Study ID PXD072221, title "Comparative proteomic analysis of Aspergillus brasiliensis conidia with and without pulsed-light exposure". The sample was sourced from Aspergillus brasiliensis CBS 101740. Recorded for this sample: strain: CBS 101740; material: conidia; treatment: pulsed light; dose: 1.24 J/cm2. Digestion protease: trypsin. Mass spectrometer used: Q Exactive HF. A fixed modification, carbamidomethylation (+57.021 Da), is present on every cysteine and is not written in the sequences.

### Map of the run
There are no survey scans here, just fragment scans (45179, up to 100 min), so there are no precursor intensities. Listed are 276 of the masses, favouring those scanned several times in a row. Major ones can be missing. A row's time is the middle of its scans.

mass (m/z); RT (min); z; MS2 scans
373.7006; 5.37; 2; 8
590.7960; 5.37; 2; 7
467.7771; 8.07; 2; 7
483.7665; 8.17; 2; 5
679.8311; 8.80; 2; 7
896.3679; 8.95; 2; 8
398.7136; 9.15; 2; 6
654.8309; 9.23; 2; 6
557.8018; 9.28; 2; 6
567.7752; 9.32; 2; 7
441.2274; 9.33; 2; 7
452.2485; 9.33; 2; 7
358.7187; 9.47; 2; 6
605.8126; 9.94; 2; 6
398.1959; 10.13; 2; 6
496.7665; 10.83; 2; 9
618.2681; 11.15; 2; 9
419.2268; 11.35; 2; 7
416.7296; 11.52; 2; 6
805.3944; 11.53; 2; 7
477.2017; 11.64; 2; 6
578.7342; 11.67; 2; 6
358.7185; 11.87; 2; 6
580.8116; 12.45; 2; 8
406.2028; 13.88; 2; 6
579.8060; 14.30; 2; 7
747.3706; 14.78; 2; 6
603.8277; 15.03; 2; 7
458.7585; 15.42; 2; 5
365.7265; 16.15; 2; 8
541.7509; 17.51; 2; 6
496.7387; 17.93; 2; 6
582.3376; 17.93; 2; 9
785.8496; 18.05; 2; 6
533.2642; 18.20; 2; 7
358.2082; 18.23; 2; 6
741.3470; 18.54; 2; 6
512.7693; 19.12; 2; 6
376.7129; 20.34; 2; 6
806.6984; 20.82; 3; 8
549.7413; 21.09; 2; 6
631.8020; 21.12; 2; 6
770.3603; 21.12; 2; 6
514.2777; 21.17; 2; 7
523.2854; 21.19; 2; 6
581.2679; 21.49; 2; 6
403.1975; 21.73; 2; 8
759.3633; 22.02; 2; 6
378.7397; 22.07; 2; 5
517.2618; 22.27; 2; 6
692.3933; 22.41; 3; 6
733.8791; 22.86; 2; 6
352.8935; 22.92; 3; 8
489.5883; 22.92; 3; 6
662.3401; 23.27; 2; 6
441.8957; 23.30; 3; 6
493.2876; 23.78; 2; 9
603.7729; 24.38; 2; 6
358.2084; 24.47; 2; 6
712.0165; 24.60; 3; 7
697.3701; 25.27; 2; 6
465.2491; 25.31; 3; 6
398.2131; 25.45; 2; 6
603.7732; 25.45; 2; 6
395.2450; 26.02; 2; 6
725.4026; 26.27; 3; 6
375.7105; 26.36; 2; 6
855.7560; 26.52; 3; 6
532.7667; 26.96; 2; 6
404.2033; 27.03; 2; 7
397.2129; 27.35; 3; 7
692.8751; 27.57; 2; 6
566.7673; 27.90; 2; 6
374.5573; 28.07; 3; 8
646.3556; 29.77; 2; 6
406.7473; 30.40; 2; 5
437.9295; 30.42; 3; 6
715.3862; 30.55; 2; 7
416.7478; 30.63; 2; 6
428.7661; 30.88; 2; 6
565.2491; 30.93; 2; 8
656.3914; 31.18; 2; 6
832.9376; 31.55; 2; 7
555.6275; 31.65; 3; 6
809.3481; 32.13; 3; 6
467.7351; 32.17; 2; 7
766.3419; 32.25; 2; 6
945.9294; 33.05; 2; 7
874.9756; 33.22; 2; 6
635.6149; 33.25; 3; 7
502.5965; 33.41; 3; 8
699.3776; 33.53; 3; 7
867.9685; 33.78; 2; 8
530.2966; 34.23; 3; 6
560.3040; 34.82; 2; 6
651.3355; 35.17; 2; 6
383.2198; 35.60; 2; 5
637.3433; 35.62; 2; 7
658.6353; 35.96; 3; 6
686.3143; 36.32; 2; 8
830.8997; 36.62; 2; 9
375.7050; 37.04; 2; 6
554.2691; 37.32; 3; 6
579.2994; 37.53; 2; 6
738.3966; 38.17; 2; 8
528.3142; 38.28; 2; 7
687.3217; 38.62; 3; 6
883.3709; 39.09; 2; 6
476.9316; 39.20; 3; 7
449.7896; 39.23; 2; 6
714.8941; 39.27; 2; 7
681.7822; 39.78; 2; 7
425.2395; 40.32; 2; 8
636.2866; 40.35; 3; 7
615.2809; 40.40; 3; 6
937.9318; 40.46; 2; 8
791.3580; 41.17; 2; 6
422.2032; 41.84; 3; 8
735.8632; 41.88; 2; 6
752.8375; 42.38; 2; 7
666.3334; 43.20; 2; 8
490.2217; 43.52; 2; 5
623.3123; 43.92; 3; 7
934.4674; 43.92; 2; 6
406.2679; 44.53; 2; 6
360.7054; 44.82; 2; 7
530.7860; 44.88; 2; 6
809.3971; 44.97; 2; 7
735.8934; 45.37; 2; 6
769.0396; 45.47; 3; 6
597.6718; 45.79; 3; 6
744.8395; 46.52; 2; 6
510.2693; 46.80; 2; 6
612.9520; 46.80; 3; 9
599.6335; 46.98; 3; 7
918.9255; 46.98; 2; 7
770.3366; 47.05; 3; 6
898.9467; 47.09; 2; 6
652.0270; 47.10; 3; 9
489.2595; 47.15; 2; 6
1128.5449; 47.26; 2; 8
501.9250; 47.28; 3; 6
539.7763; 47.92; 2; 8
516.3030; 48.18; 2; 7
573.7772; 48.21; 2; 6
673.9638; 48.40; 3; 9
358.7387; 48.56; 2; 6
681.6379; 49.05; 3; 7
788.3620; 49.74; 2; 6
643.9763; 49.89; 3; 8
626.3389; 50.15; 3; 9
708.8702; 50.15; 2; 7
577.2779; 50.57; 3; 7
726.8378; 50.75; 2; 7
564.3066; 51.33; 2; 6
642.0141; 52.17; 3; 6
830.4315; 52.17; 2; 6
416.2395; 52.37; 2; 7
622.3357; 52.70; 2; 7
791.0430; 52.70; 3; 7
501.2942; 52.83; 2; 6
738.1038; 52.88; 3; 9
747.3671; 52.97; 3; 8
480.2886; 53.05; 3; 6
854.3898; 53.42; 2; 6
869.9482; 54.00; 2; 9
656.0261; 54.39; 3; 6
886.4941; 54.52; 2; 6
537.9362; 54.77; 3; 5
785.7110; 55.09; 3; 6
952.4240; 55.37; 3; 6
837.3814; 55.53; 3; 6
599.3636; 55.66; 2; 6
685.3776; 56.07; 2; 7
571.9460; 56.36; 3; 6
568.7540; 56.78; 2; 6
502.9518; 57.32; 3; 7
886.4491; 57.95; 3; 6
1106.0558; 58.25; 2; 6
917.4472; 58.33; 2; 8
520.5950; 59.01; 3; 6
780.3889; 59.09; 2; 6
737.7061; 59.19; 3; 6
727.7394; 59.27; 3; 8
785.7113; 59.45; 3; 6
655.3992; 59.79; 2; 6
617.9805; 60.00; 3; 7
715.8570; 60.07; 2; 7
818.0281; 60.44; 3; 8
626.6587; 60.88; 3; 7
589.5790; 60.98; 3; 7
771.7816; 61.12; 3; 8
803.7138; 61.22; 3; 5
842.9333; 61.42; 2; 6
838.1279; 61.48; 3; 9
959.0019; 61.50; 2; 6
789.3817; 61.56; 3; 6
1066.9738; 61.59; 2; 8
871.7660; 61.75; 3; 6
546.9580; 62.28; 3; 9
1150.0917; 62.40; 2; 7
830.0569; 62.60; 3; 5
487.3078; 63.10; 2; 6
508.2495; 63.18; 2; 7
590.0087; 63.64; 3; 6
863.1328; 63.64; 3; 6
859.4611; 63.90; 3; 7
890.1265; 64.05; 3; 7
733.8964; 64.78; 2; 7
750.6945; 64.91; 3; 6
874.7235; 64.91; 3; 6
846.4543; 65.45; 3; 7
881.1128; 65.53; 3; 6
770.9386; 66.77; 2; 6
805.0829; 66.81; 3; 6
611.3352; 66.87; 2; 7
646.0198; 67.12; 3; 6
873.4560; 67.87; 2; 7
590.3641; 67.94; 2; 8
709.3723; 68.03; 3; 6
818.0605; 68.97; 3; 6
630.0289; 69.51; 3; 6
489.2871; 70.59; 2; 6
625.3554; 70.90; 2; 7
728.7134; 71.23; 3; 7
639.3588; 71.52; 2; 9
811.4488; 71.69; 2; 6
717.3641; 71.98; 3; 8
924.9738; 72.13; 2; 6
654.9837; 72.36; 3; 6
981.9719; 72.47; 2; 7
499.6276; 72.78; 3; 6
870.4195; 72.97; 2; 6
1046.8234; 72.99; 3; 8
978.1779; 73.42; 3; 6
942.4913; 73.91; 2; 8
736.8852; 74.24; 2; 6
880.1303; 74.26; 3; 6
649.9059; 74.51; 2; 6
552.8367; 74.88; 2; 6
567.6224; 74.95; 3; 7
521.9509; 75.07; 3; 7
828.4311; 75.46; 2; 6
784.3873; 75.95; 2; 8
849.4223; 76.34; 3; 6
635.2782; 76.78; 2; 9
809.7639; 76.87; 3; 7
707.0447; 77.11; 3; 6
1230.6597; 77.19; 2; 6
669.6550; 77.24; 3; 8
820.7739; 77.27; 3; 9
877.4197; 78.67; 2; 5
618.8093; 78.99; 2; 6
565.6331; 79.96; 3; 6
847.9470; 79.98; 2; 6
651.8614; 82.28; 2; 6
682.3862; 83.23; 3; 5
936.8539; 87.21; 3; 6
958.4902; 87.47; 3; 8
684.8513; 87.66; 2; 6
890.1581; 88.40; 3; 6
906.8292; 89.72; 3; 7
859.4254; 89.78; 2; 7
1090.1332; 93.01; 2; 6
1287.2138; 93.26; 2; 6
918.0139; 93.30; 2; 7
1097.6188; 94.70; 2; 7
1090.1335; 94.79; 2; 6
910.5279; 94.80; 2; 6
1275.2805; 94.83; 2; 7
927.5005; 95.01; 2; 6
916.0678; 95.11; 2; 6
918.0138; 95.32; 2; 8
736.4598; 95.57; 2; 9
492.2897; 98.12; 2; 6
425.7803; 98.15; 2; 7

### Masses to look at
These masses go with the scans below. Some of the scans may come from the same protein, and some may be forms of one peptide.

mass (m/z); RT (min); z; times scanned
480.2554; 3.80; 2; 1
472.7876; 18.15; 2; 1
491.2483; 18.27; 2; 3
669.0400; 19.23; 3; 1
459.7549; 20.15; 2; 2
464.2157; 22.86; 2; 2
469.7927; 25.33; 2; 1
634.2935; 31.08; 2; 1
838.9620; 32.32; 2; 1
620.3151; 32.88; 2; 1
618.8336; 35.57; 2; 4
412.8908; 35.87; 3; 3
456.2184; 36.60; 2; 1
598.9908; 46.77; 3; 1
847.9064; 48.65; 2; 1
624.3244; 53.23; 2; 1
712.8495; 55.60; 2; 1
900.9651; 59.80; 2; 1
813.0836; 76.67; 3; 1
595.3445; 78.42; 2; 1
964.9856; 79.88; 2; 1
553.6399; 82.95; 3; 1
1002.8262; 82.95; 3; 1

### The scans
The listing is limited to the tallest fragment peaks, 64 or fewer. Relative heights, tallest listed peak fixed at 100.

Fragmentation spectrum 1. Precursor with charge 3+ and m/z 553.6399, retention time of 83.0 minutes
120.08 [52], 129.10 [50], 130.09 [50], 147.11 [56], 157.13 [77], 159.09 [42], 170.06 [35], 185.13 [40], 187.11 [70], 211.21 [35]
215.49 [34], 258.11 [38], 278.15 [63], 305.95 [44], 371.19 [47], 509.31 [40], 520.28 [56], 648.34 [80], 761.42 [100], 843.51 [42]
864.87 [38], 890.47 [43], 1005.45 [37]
Annotation:
m/z 147.11: y1 +K
m/z 278.15: y2 +M
m/z 520.28: y4 +EI
m/z 648.34: y5 +Q
m/z 761.42: y6 +L
m/z 890.47: y7 +E
m/z 185.13: b2 +AI
m/z 129.10: y1-H2O
m/z 130.09: y1-NH3
m/z 509.31: b5-H2O
m/z 157.13: a2
m/z 258.11: int(QE)
m/z 371.19: int(ELQ)
ID: AIQTIELELQEIMK
ID confidence: 0.99
From: glutamine--fructose-6-phosphate transaminase (isomerizing) (ASPBRDRAFT_208488, A0A1L9UGQ4)

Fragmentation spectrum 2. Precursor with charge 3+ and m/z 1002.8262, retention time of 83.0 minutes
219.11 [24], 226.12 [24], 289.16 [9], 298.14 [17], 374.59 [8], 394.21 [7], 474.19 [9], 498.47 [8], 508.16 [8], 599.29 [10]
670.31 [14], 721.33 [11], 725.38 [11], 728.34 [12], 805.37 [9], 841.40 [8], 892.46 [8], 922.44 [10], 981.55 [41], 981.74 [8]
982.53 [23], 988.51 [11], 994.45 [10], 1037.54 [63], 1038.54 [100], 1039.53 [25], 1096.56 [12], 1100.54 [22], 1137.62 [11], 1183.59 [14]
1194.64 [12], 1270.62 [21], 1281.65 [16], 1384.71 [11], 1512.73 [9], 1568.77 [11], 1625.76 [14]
Annotation:
m/z 981.55: y9
m/z 1096.56: y10 +D
m/z 1183.59: y11 +S
m/z 1270.62: y12 +S
m/z 1100.54: y20++
m/z 219.11: b2 +AF
m/z 805.37: b8
m/z 298.14: int(PAE)
m/z 670.31: int(PQPAEF)
ID: AFLSDDGVPQPAEFFLSSDPSAIVEHTK isolated at M+2
ID confidence: 0.60
From: glutamine--fructose-6-phosphate transaminase (isomerizing) (ASPBRDRAFT_208488, A0A1L9UGQ4), if the peptide is right

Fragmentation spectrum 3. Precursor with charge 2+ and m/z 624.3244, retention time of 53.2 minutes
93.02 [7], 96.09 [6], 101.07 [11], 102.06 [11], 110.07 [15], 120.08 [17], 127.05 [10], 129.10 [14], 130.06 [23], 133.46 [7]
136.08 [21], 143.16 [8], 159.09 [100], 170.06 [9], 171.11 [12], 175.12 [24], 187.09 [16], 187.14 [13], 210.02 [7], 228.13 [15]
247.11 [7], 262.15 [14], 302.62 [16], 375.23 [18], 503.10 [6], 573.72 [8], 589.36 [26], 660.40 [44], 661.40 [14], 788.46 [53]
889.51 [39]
Annotation:
m/z 175.12: y1 +R
m/z 262.15: y2 +S
m/z 375.23: y3 +L
m/z 589.36: y5 +TI
m/z 660.40: y6 +A
m/z 788.46: y7 +Q
m/z 889.51: y8 +T
m/z 101.07: imm(Q)
m/z 159.09: imm(W)
ID: GDWTQATILSR
ID confidence: 0.99
From: PCI domain-containing protein (ASPBRDRAFT_114670, A0A1L9V2S8)

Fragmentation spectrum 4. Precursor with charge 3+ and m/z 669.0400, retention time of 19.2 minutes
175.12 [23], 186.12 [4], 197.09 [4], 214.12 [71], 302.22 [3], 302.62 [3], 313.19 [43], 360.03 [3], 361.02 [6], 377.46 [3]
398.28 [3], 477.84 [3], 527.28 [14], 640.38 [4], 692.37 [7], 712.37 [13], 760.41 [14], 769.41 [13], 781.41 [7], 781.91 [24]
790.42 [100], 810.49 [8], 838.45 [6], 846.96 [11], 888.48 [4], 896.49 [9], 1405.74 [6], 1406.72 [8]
Annotation:
m/z 175.12: y1 +R
m/z 692.37: y11++
m/z 790.42: y13++ +PV
m/z 846.96: y14++ +I
m/z 896.49: y15++ +V
m/z 214.12: b2 +VN
m/z 313.19: b3 +V
m/z 781.41: y13-H2O++
m/z 781.91: y13-NH3++
m/z 838.45: y14-NH3++
m/z 197.09: b2-NH3
m/z 186.12: a2
ID: VNVIPVSQQQAQERPRR
ID confidence: 0.90
From: 40S ribosomal protein S17 (ASPBRDRAFT_55138, A0A1L9UJK7)

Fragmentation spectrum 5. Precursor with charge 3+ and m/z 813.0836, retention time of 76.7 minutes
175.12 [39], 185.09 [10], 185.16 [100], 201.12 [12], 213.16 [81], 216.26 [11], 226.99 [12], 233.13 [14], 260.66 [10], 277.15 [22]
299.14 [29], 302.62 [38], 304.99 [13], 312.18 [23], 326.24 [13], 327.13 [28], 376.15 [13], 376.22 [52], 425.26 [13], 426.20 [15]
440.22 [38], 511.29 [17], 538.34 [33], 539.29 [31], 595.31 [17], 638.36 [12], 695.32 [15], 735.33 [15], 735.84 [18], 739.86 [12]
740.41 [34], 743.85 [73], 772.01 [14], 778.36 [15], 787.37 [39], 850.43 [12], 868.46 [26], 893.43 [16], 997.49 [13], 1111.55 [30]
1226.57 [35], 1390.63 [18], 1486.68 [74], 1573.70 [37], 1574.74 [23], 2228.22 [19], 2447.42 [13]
Annotation:
m/z 175.12: y1 +R
m/z 312.18: y2 +H
m/z 425.26: y3 +L
m/z 538.34: y4 +L
m/z 740.41: y6 +SD
m/z 868.46: y7 +Q
m/z 1111.55: y9 +NE
m/z 1226.57: y10 +D
m/z 695.32: y11++ +Y
m/z 1486.68: y12 +P
m/z 743.85: y12++
m/z 1573.70: y13 +S
m/z 787.37: y13++
m/z 893.43: y15++ +VL
m/z 213.16: b2 +IV
m/z 376.22: b3 +Y
m/z 539.29: b4 +Y
m/z 735.33: y12-NH3++
m/z 778.36: y13-H2O++
m/z 185.16: a2
m/z 511.29: a4
m/z 185.09: int(SP)
m/z 201.12: int(LS)
m/z 277.15: int(YI)
m/z 299.14: int(YY-CO)
m/z 326.24: int(IVL)
m/z 327.13: int(YY)
m/z 376.15: int(PYD)
m/z 426.20: int(VYY)
m/z 440.22: int(YYI)
m/z 735.84: y12-NH3++ M+1
ID: IVYYIVLSPYDNEQSDLLHR
ID confidence: 0.99
From: PCI domain-containing protein (ASPBRDRAFT_114670, A0A1L9V2S8)

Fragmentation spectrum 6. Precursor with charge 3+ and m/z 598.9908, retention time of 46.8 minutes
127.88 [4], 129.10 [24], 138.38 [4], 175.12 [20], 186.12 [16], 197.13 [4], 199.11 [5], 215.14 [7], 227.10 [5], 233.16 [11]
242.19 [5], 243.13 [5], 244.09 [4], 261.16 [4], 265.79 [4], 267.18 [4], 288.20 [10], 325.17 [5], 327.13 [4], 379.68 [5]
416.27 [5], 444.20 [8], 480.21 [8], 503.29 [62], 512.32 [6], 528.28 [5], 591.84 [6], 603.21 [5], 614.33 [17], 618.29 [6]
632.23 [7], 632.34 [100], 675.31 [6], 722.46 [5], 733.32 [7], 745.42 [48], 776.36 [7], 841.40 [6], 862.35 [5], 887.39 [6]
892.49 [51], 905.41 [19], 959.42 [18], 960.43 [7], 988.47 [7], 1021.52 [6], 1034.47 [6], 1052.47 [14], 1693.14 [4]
Annotation:
m/z 175.12: y1 +R
m/z 618.29: y4 +EWQ
m/z 733.32: y5 +D
m/z 862.35: y6 +E
m/z 959.42: y7 +P
m/z 480.21: y7++
m/z 512.32: b5
m/z 722.46: b7 +PL
ID: AALKQPLLPEDEWQR isolated at M+1
ID confidence: 0.90
From: Eukaryotic translation initiation factor 3 subunit H (ASPBRDRAFT_41745, A0A1L9UQF6)

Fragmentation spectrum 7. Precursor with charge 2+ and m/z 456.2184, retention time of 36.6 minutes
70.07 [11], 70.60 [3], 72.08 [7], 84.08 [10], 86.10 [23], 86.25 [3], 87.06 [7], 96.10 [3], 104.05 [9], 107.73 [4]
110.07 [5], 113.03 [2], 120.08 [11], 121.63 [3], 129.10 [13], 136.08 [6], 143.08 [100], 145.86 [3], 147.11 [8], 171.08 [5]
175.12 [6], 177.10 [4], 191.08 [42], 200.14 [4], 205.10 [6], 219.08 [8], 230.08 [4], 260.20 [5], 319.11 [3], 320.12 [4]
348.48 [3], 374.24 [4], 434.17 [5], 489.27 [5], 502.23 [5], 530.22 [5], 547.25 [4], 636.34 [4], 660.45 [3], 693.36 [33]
Annotation:
m/z 147.11: y1 +K
m/z 260.20: y2 +L
m/z 374.24: y3 +N
m/z 489.27: y4 +D
m/z 636.34: y5 +F
m/z 693.36: y6 +G
m/z 219.08: b2 +SM
m/z 129.10: y1-H2O
m/z 191.08: a2
m/z 320.12: int(GFD)
m/z 434.17: int(GFDN)
m/z 84.08: imm(K-NH3)
m/z 86.10: imm(L/I)
m/z 87.06: imm(N)
m/z 104.05: imm(M)
m/z 120.08: imm(F)
ID: SMGFDNLK
ID confidence: 0.99
From: 40S ribosomal protein S17 (ASPBRDRAFT_55138, A0A1L9UJK7)

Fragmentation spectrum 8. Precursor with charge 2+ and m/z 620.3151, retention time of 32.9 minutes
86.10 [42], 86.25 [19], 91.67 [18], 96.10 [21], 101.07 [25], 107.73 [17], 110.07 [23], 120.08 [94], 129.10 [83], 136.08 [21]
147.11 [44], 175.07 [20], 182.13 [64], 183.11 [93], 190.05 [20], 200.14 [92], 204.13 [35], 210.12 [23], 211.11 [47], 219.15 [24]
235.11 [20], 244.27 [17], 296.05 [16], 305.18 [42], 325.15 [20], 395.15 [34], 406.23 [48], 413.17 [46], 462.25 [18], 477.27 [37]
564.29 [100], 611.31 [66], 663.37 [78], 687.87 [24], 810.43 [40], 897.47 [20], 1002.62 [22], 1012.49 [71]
Annotation:
m/z 147.11: y1 +K
m/z 204.13: y2 +G
m/z 305.18: y3 +T
m/z 406.23: y4 +T
m/z 477.27: y5 +A
m/z 564.29: y6 +S
m/z 663.37: y7 +V
m/z 810.43: y8 +F
m/z 897.47: y9 +S
m/z 1012.49: y10 +D
m/z 129.10: y1-H2O
m/z 210.12: b2-H2O
m/z 211.11: b2-NH3
m/z 325.15: b3-H2O
m/z 413.17: b4-NH3
m/z 101.07: a1
m/z 200.14: a2
m/z 611.31: p-H2O++
m/z 235.11: int(SF)
m/z 120.08: imm(F)
ID: QVDSFVSATTGK
ID confidence: 0.99
From: Eukaryotic translation initiation factor 3 subunit H (ASPBRDRAFT_41745, A0A1L9UQF6)

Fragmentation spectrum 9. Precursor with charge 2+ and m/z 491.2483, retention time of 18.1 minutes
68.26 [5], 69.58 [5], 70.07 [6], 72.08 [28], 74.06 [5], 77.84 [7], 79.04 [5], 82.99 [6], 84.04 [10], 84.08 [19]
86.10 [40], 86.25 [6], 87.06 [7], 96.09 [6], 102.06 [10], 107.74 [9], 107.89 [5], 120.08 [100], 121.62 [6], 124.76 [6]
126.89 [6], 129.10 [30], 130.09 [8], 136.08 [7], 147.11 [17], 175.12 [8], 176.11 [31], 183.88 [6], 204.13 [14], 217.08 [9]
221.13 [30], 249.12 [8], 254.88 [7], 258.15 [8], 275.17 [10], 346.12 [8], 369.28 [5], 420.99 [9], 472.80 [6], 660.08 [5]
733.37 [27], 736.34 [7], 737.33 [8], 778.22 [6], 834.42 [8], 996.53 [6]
Annotation:
m/z 147.11: y1 +K
m/z 275.17: y2 +Q
m/z 733.37: y6
m/z 834.42: y7 +T
m/z 249.12: b2 +FT
m/z 129.10: y1-H2O
m/z 130.09: y1-NH3
m/z 258.15: y2-NH3
m/z 221.13: a2
m/z 217.08: int(SE)
m/z 346.12: int(SEE)
m/z 74.06: imm(T)
m/z 84.04: imm(E-H2O)
m/z 84.08: imm(K-NH3)
m/z 86.10: imm(L/I)
m/z 102.06: imm(E)
m/z 120.08: imm(F)
ID: FTSEELQK
ID confidence: 0.95
From: Eukaryotic translation initiation factor 3 subunit H (ASPBRDRAFT_41745, A0A1L9UQF6)

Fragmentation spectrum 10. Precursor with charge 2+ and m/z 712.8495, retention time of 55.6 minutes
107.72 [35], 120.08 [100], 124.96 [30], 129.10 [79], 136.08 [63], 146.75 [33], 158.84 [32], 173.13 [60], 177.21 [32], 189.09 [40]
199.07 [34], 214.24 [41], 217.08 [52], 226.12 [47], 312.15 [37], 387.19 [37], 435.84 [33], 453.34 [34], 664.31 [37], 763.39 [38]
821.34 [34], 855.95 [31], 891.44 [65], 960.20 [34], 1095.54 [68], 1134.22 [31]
Annotation:
m/z 664.31: y6
m/z 763.39: y7 +V
m/z 891.44: y8 +Q
m/z 1095.54: y10 +GF
m/z 217.08: b2 +DT
m/z 387.19: b4 +LG
m/z 129.10: y1-H2O
m/z 199.07: b2-H2O
m/z 312.15: b3-H2O
m/z 189.09: a2
m/z 120.08: imm(F)
ID: DTLGFQVDSVESK
ID confidence: 0.99
From: N-acetyltransferase domain-containing protein (ASPBRDRAFT_526721, A0A1L9UR74)

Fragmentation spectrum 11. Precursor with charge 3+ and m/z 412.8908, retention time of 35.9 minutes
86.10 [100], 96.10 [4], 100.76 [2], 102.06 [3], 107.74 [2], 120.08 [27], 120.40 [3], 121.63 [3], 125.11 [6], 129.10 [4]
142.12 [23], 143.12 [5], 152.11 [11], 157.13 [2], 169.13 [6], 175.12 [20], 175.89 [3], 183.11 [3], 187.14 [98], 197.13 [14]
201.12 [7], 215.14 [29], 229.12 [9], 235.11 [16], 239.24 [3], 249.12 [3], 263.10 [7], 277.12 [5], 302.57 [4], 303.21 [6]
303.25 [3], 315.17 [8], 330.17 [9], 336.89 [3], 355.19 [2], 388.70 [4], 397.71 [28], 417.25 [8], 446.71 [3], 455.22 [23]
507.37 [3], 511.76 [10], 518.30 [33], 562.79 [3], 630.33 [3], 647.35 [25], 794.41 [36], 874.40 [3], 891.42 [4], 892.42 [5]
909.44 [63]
Annotation:
m/z 175.12: y1 +R
m/z 303.21: y2 +K
m/z 417.25: y3 +N
m/z 518.30: y4 +T
m/z 647.35: y5 +E
m/z 794.41: y6 +F
m/z 397.71: y6++
m/z 909.44: y7 +D
m/z 455.22: y7++
m/z 511.76: y8++ +L
m/z 215.14: b2 +LT
m/z 315.17: y5-H2O++
m/z 388.70: y6-H2O++
m/z 891.42: y7-H2O
m/z 446.71: y7-NH3++
m/z 197.13: b2-H2O
m/z 187.14: a2
m/z 201.12: int(LD-CO)
m/z 229.12: int(LD)
m/z 235.11: int(DF-CO)
m/z 249.12: int(FE-CO)
m/z 263.10: int(DF)
m/z 277.12: int(FE)
m/z 330.17: int(TLD)
m/z 86.10: imm(L/I)
m/z 102.06: imm(E)
m/z 120.08: imm(F)
ID: LTLDFETNKR
ID confidence: 0.99
From: 40S ribosomal protein S17 (ASPBRDRAFT_55138, A0A1L9UJK7)

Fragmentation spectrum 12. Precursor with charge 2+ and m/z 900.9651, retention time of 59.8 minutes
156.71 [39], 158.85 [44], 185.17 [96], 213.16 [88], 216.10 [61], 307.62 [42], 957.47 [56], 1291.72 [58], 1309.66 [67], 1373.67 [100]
Annotation:
m/z 957.47: y9
m/z 1373.67: y13
m/z 213.16: b2 +LV
m/z 185.17: a2
m/z 216.10: int(SQ)
ID: LVSQPTFATGLM[Oxidation]SGFTK
ID confidence: 0.60
From: Uncharacterized protein (ASPBRDRAFT_62951, A0A1L9URQ8), if the peptide is right

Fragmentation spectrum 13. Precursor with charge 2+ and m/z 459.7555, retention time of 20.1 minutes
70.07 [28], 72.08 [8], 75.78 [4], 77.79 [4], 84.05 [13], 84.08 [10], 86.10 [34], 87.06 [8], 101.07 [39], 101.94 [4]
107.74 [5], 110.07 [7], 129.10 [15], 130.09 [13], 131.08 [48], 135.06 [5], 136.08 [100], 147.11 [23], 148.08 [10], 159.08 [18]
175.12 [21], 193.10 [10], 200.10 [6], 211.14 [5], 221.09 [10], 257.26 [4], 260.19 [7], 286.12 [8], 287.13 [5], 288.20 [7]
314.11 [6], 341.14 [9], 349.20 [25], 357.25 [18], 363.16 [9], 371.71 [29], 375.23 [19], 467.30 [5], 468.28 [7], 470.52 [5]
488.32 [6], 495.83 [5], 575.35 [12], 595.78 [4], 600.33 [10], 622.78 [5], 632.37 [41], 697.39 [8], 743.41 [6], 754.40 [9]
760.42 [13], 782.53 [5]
Annotation:
m/z 175.12: y1 +R
m/z 288.20: y2 +L
m/z 375.23: y3 +S
m/z 488.32: y4 +L
m/z 575.35: y5 +S
m/z 632.37: y6 +G
m/z 760.42: y7 +Q
m/z 159.08: b2 +SA
m/z 287.13: b3 +Q
m/z 743.41: y7-NH3
m/z 371.71: y7-H2O++
m/z 131.08: a2
m/z 84.05: imm(Q-NH3)
m/z 86.10: imm(L/I)
m/z 101.07: imm(Q)
ID: SAQGSLSLR
ID confidence: 0.99
From: Eukaryotic translation initiation factor 3 subunit H (ASPBRDRAFT_41745, A0A1L9UQF6)

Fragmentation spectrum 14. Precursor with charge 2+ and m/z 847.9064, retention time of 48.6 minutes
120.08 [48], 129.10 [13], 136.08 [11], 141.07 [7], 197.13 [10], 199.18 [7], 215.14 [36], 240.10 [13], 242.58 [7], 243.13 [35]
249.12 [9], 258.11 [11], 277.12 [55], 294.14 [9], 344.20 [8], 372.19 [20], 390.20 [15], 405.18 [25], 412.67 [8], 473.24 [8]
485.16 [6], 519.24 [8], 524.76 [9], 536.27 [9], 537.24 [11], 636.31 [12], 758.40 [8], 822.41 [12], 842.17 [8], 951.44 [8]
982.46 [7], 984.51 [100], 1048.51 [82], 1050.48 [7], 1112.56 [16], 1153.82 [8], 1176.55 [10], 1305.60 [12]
Annotation:
m/z 537.24: y4
m/z 636.31: y5 +V
m/z 822.41: y7 +SV
m/z 951.44: y8 +E
m/z 1048.51: y9 +P
m/z 524.76: y9++
m/z 1176.55: y10 +Q
m/z 1305.60: y11 +E
m/z 243.13: b2 +EI
m/z 390.20: b3 +F
m/z 519.24: b4 +E
m/z 473.24: y4-CH4SO
m/z 984.51: y9-CH4SO
m/z 1112.56: y10-CH4SO
m/z 372.19: b3-H2O
m/z 215.14: a2
m/z 240.10: int(EQ-H2O)
m/z 249.12: int(FE-CO)
m/z 258.11: int(EQ)
m/z 277.12: int(FE)
m/z 405.18: int(FEQ)
m/z 120.08: imm(F)
ID: EIFEQPESVVNTM[Oxidation]R
ID confidence: 0.99
From: glutamine--fructose-6-phosphate transaminase (isomerizing) (ASPBRDRAFT_208488, A0A1L9UGQ4)

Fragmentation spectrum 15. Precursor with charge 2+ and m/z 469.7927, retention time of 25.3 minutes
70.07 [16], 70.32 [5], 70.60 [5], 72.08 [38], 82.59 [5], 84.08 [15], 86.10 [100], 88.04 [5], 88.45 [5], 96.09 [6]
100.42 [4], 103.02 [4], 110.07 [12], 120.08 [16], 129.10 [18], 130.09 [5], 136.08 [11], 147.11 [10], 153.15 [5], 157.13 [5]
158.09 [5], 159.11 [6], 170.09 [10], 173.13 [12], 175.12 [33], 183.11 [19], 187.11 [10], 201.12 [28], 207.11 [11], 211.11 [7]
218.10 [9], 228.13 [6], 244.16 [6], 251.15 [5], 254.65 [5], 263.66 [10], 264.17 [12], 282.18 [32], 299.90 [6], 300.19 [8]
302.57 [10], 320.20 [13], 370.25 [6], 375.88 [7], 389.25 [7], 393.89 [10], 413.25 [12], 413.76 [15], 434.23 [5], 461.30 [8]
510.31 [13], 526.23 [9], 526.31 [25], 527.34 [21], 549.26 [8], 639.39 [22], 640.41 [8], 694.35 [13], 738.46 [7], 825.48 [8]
Annotation:
m/z 175.12: y1 +R
m/z 389.25: y3 +TL
m/z 526.31: y4 +H
m/z 263.66: y4++
m/z 639.39: y5 +I
m/z 320.20: y5++
m/z 738.46: y6 +V
m/z 825.48: y7 +S
m/z 413.25: y7++
m/z 201.12: b2 +LS
m/z 300.19: b3 +V
m/z 158.09: y1-NH3
m/z 254.65: y4-H2O++
m/z 183.11: b2-H2O
m/z 282.18: b3-H2O
m/z 173.13: a2
m/z 159.11: int(SV-CO)
m/z 187.11: int(SV)
m/z 251.15: int(IH)
m/z 72.08: imm(V)
m/z 86.10: imm(L/I)
m/z 110.07: imm(H)
ID: LSVIHTLR
ID confidence: 0.99
From: PCI domain-containing protein (ASPBRDRAFT_114670, A0A1L9V2S8)

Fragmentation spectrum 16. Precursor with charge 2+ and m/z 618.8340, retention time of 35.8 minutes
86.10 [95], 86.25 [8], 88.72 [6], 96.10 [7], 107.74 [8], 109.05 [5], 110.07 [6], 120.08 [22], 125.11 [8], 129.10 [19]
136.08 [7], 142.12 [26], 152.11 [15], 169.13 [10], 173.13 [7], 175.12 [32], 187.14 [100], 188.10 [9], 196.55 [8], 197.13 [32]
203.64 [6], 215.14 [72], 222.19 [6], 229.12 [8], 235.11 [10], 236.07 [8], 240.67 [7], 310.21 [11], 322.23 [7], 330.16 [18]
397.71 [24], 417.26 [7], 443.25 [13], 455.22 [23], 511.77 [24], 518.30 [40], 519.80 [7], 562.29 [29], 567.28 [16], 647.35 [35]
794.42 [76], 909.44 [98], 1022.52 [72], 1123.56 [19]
The same neutral mass as scan 11, at another charge and at about the same time. Shared peaks include scan 11's y3, y4, y5, y6, y6++, y7, y7++ and y8++.
Annotation:
m/z 175.12: y1 +R
m/z 417.26: y3 +NK
m/z 518.30: y4 +T
m/z 647.35: y5 +E
m/z 794.42: y6 +F
m/z 397.71: y6++
m/z 909.44: y7 +D
m/z 455.22: y7++
m/z 1022.52: y8 +L
m/z 511.77: y8++
m/z 1123.56: y9 +T
m/z 562.29: y9++
m/z 215.14: b2 +LT
m/z 443.25: b4 +LD
m/z 197.13: b2-H2O
m/z 310.21: b3-H2O
m/z 187.14: a2
m/z 229.12: int(LD)
m/z 330.16: int(TLD)
m/z 86.10: imm(L/I)
m/z 120.08: imm(F)
ID: LTLDFETNKR
ID confidence: 0.99
From: 40S ribosomal protein S17 (ASPBRDRAFT_55138, A0A1L9UJK7)

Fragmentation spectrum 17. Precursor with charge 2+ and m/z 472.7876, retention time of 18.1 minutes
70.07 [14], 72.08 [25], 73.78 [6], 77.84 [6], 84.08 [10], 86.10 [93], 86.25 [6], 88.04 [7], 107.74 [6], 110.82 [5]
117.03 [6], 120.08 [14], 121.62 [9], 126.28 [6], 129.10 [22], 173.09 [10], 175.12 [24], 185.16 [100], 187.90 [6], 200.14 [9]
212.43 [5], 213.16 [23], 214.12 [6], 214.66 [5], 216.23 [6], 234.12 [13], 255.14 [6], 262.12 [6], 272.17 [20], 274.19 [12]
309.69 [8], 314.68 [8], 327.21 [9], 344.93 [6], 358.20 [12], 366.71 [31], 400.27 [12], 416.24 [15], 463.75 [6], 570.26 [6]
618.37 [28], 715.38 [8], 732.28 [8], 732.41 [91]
Annotation:
m/z 175.12: y1 +R
m/z 272.17: y2 +P
m/z 400.27: y3 +K
m/z 618.37: y5 +FA
m/z 309.69: y5++
m/z 732.41: y6 +N
m/z 366.71: y6++
m/z 416.24: y7++ +V
m/z 213.16: b2 +LV
m/z 327.21: b3 +N
m/z 255.14: y2-NH3
m/z 358.20: y6-NH3++
m/z 185.16: a2
m/z 200.14: int(AK)
m/z 214.12: int(VN)
m/z 234.12: int(NF-CO)
m/z 262.12: int(NF)
m/z 70.07: imm(P)
m/z 72.08: imm(V)
m/z 84.08: imm(K-NH3)
m/z 86.10: imm(L/I)
m/z 120.08: imm(F)
ID: LVNFAKPR
ID confidence: 0.99
From: PCI domain-containing protein (ASPBRDRAFT_114670, A0A1L9V2S8)

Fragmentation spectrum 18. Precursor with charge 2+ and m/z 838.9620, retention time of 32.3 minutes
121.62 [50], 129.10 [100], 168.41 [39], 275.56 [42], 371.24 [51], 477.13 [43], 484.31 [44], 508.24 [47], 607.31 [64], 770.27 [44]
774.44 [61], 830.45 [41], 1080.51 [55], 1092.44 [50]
Annotation:
m/z 607.31: y5
m/z 1080.51: y9
m/z 371.24: b3 +LKE
m/z 484.31: b4 +L
m/z 129.10: y1-H2O
m/z 830.45: p-NH3++
ID: LKELIEESKPDFTK
ID confidence: 0.90
From: glutamine--fructose-6-phosphate transaminase (isomerizing) (ASPBRDRAFT_208488, A0A1L9UGQ4)

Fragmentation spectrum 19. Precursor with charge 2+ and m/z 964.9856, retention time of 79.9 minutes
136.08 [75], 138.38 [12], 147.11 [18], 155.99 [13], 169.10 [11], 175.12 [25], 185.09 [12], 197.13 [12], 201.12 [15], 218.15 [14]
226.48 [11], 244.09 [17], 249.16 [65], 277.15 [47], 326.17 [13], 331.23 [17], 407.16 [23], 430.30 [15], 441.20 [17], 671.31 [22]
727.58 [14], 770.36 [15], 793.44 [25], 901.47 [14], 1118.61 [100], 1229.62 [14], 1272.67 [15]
Annotation:
m/z 147.11: y1 +K
m/z 218.15: y2 +A
m/z 331.23: y3 +L
m/z 430.30: y4 +V
m/z 793.44: y7 +DFT
m/z 1118.61: y10 +PDI
m/z 277.15: b2 +YL
m/z 201.12: y2-NH3
m/z 249.16: a2
m/z 244.09: int(DQ)
m/z 326.17: int(PDI)
m/z 441.20: int(PDID)
m/z 136.08: imm(Y)
ID: YLYDQQPDIDFTVLAK
ID confidence: 0.90
From: glutamine--fructose-6-phosphate transaminase (isomerizing) (ASPBRDRAFT_208488, A0A1L9UGQ4)

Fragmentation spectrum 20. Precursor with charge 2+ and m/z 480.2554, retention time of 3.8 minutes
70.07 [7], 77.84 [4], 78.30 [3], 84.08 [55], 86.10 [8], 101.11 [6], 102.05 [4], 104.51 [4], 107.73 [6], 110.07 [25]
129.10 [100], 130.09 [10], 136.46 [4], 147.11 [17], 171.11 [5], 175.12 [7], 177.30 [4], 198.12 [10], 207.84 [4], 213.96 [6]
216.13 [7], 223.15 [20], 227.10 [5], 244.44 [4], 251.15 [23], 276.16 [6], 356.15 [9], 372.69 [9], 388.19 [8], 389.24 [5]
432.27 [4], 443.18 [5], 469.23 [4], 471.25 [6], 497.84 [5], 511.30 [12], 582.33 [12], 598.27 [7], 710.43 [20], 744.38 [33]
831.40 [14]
Annotation:
m/z 147.11: y1 +K
m/z 276.16: y2 +E
m/z 389.24: y3 +I
m/z 744.38: y6 +PEE
m/z 372.69: y6++
m/z 831.40: y7 +S
m/z 216.13: b2 +KS
m/z 129.10: y1-H2O
m/z 130.09: y1-NH3
m/z 198.12: b2-H2O
m/z 101.11: a1
m/z 471.25: p-H2O++
m/z 356.15: int(PEE)
m/z 443.18: int(SPEE)
m/z 469.23: int(PEEI)
m/z 598.27: int(PEEIE)
m/z 70.07: imm(P)
m/z 84.08: imm(K-NH3)
m/z 86.10: imm(L/I)
m/z 102.05: imm(E)
ID: KSPEEIEK
ID confidence: 0.99
From: PCI domain-containing protein (ASPBRDRAFT_114670, A0A1L9V2S8)

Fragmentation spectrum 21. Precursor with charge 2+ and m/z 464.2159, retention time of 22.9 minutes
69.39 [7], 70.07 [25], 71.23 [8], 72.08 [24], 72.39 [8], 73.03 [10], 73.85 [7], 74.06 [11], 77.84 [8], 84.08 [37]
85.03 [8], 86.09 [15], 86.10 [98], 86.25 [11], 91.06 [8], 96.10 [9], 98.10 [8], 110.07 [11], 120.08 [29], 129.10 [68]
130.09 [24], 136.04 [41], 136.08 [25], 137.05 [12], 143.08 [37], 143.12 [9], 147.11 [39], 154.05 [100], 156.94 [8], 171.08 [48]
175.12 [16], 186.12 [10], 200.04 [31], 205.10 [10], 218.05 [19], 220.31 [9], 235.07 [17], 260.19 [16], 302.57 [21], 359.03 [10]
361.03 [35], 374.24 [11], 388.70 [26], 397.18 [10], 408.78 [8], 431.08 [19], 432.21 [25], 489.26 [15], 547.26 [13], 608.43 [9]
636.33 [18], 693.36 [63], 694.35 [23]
Against scan 7, the neutral mass is about 16.00 Da heavier. The peaks in common include scan 7's y1, y2, y3, y4, y5 and y6. Moved by the same mass: scan 7's b2 to 235.07.
Annotation:
m/z 147.11: y1 +K
m/z 260.19: y2 +L
m/z 374.24: y3 +N
m/z 489.26: y4 +D
m/z 636.33: y5 +F
m/z 693.36: y6 +G
m/z 235.07: b2 +SM[Oxidation]
m/z 129.10: y1-H2O
m/z 130.09: y1-NH3
m/z 171.08: b2-CH4SO
m/z 432.21: p-CH4SO++
m/z 84.08: imm(K-NH3)
m/z 86.10: imm(L/I)
m/z 120.08: imm(F)
ID: SM[Oxidation]GFDNLK
ID confidence: 0.99
From: 40S ribosomal protein S17 (ASPBRDRAFT_55138, A0A1L9UJK7)

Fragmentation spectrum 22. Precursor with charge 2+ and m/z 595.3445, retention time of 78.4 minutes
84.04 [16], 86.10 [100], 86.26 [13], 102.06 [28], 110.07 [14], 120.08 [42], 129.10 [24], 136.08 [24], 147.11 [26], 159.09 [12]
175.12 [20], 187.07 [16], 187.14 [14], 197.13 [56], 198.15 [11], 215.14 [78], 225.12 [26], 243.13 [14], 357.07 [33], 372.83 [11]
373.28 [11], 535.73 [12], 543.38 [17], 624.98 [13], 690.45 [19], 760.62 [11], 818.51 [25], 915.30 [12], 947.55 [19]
Annotation:
m/z 147.11: y1 +K
m/z 373.28: y3 +LI
m/z 543.38: y5 +GL
m/z 690.45: y6 +F
m/z 818.51: y8 +GA
m/z 947.55: y9 +E
m/z 243.13: b2 +EL
m/z 129.10: y1-H2O
m/z 225.12: b2-H2O
m/z 102.06: a1
m/z 215.14: a2
m/z 187.07: int(EG)
m/z 84.04: imm(E-H2O)
m/z 86.10: imm(L/I)
m/z 120.08: imm(F)
ID: ELEGAFGLLIK
ID confidence: 0.99
From: glutamine--fructose-6-phosphate transaminase (isomerizing) (ASPBRDRAFT_208488, A0A1L9UGQ4)

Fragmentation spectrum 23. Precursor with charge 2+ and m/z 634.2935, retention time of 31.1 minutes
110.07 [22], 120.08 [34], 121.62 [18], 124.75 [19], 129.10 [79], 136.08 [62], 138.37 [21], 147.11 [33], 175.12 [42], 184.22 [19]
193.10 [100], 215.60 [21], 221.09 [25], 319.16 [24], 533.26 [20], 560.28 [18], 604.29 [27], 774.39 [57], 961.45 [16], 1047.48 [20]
Annotation:
m/z 147.11: y1 +K
m/z 319.16: y3 +GD
m/z 533.26: y5 +VD
m/z 604.29: y6 +A
m/z 774.39: y8 +GL
m/z 1047.48: y11 +DSA
m/z 221.09: b2 +GY
m/z 129.10: y1-H2O
m/z 193.10: a2
m/z 136.08: imm(Y)
ID: GYDSAGLAVDGDK
ID confidence: 0.99
From: glutamine--fructose-6-phosphate transaminase (isomerizing) (ASPBRDRAFT_208488, A0A1L9UGQ4)

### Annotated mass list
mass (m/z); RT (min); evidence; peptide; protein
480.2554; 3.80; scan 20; KSPEEIEK; PCI domain-containing protein (A0A1L9V2S8)
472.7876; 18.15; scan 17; LVNFAKPR; PCI domain-containing protein (A0A1L9V2S8)
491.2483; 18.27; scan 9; FTSEELQK; Eukaryotic translation initiation factor 3 subunit H (A0A1L9UQF6)
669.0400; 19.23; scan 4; VNVIPVSQQQAQERPRR; 40S ribosomal protein S17 (A0A1L9UJK7)
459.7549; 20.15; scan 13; SAQGSLSLR; Eukaryotic translation initiation factor 3 subunit H (A0A1L9UQF6)
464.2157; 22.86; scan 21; SM[Oxidation]GFDNLK; 40S ribosomal protein S17 (A0A1L9UJK7)
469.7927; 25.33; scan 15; LSVIHTLR; PCI domain-containing protein (A0A1L9V2S8)
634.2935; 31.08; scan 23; GYDSAGLAVDGDK; glutamine--fructose-6-phosphate transaminase (isomerizing) (A0A1L9UGQ4)
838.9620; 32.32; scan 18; LKELIEESKPDFTK; glutamine--fructose-6-phosphate transaminase (isomerizing) (A0A1L9UGQ4)
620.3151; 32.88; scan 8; QVDSFVSATTGK; Eukaryotic translation initiation factor 3 subunit H (A0A1L9UQF6)
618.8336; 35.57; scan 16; LTLDFETNKR; 40S ribosomal protein S17 (A0A1L9UJK7)
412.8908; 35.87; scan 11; LTLDFETNKR; 40S ribosomal protein S17 (A0A1L9UJK7)
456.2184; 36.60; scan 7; SMGFDNLK; 40S ribosomal protein S17 (A0A1L9UJK7)
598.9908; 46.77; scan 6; AALKQPLLPEDEWQR isolated at M+1; Eukaryotic translation initiation factor 3 subunit H (A0A1L9UQF6)
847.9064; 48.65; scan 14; EIFEQPESVVNTM[Oxidation]R; glutamine--fructose-6-phosphate transaminase (isomerizing) (A0A1L9UGQ4)
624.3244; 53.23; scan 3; GDWTQATILSR; PCI domain-containing protein (A0A1L9V2S8)
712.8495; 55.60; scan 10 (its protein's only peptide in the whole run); DTLGFQVDSVESK; N-acetyltransferase domain-containing protein (A0A1L9UR74) (rests on one peptide)
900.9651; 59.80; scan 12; LVSQPTFATGLM[Oxidation]SGFTK (uncertain); Uncharacterized protein (A0A1L9URQ8), if the peptide is right
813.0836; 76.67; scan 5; IVYYIVLSPYDNEQSDLLHR; PCI domain-containing protein (A0A1L9V2S8)
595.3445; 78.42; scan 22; ELEGAFGLLIK; glutamine--fructose-6-phosphate transaminase (isomerizing) (A0A1L9UGQ4)
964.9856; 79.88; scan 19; YLYDQQPDIDFTVLAK; glutamine--fructose-6-phosphate transaminase (isomerizing) (A0A1L9UGQ4)
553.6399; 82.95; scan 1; AIQTIELELQEIMK; glutamine--fructose-6-phosphate transaminase (isomerizing) (A0A1L9UGQ4)
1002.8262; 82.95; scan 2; AFLSDDGVPQPAEFFLSSDPSAIVEHTK isolated at M+2 (uncertain); glutamine--fructose-6-phosphate transaminase (isomerizing) (A0A1L9UGQ4), if the peptide is right

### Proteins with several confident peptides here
- Scans 1, 14, 18, 19, 22 and 23: 6 peptides of glutamine--fructose-6-phosphate transaminase (isomerizing) (ASPBRDRAFT_208488, A0A1L9UGQ4). These scans cover residues 34-46, 62-75, 150-165, 170-180, 317-330 and 340-353 of its 694 residues. Scan 2 may belong here too.
- Scans 3, 5, 15, 17 and 20: 5 peptides of PCI domain-containing protein (ASPBRDRAFT_114670, A0A1L9V2S8). These scans cover residues 113-120, 188-198, 211-218, 294-313 and 435-442 of its 488 residues.
- Scans 4, 7, 11, 16 and 21: 3 peptides of 40S ribosomal protein S17 (ASPBRDRAFT_55138, A0A1L9UJK7). These scans cover residues 65-74 and 154-178 of its 180 residues.
- Scans 6, 8, 9 and 13: 4 peptides of Eukaryotic translation initiation factor 3 subunit H (ASPBRDRAFT_41745, A0A1L9UQF6). These scans cover residues 144-152, 169-176, 299-313 and 339-350 of its 365 residues.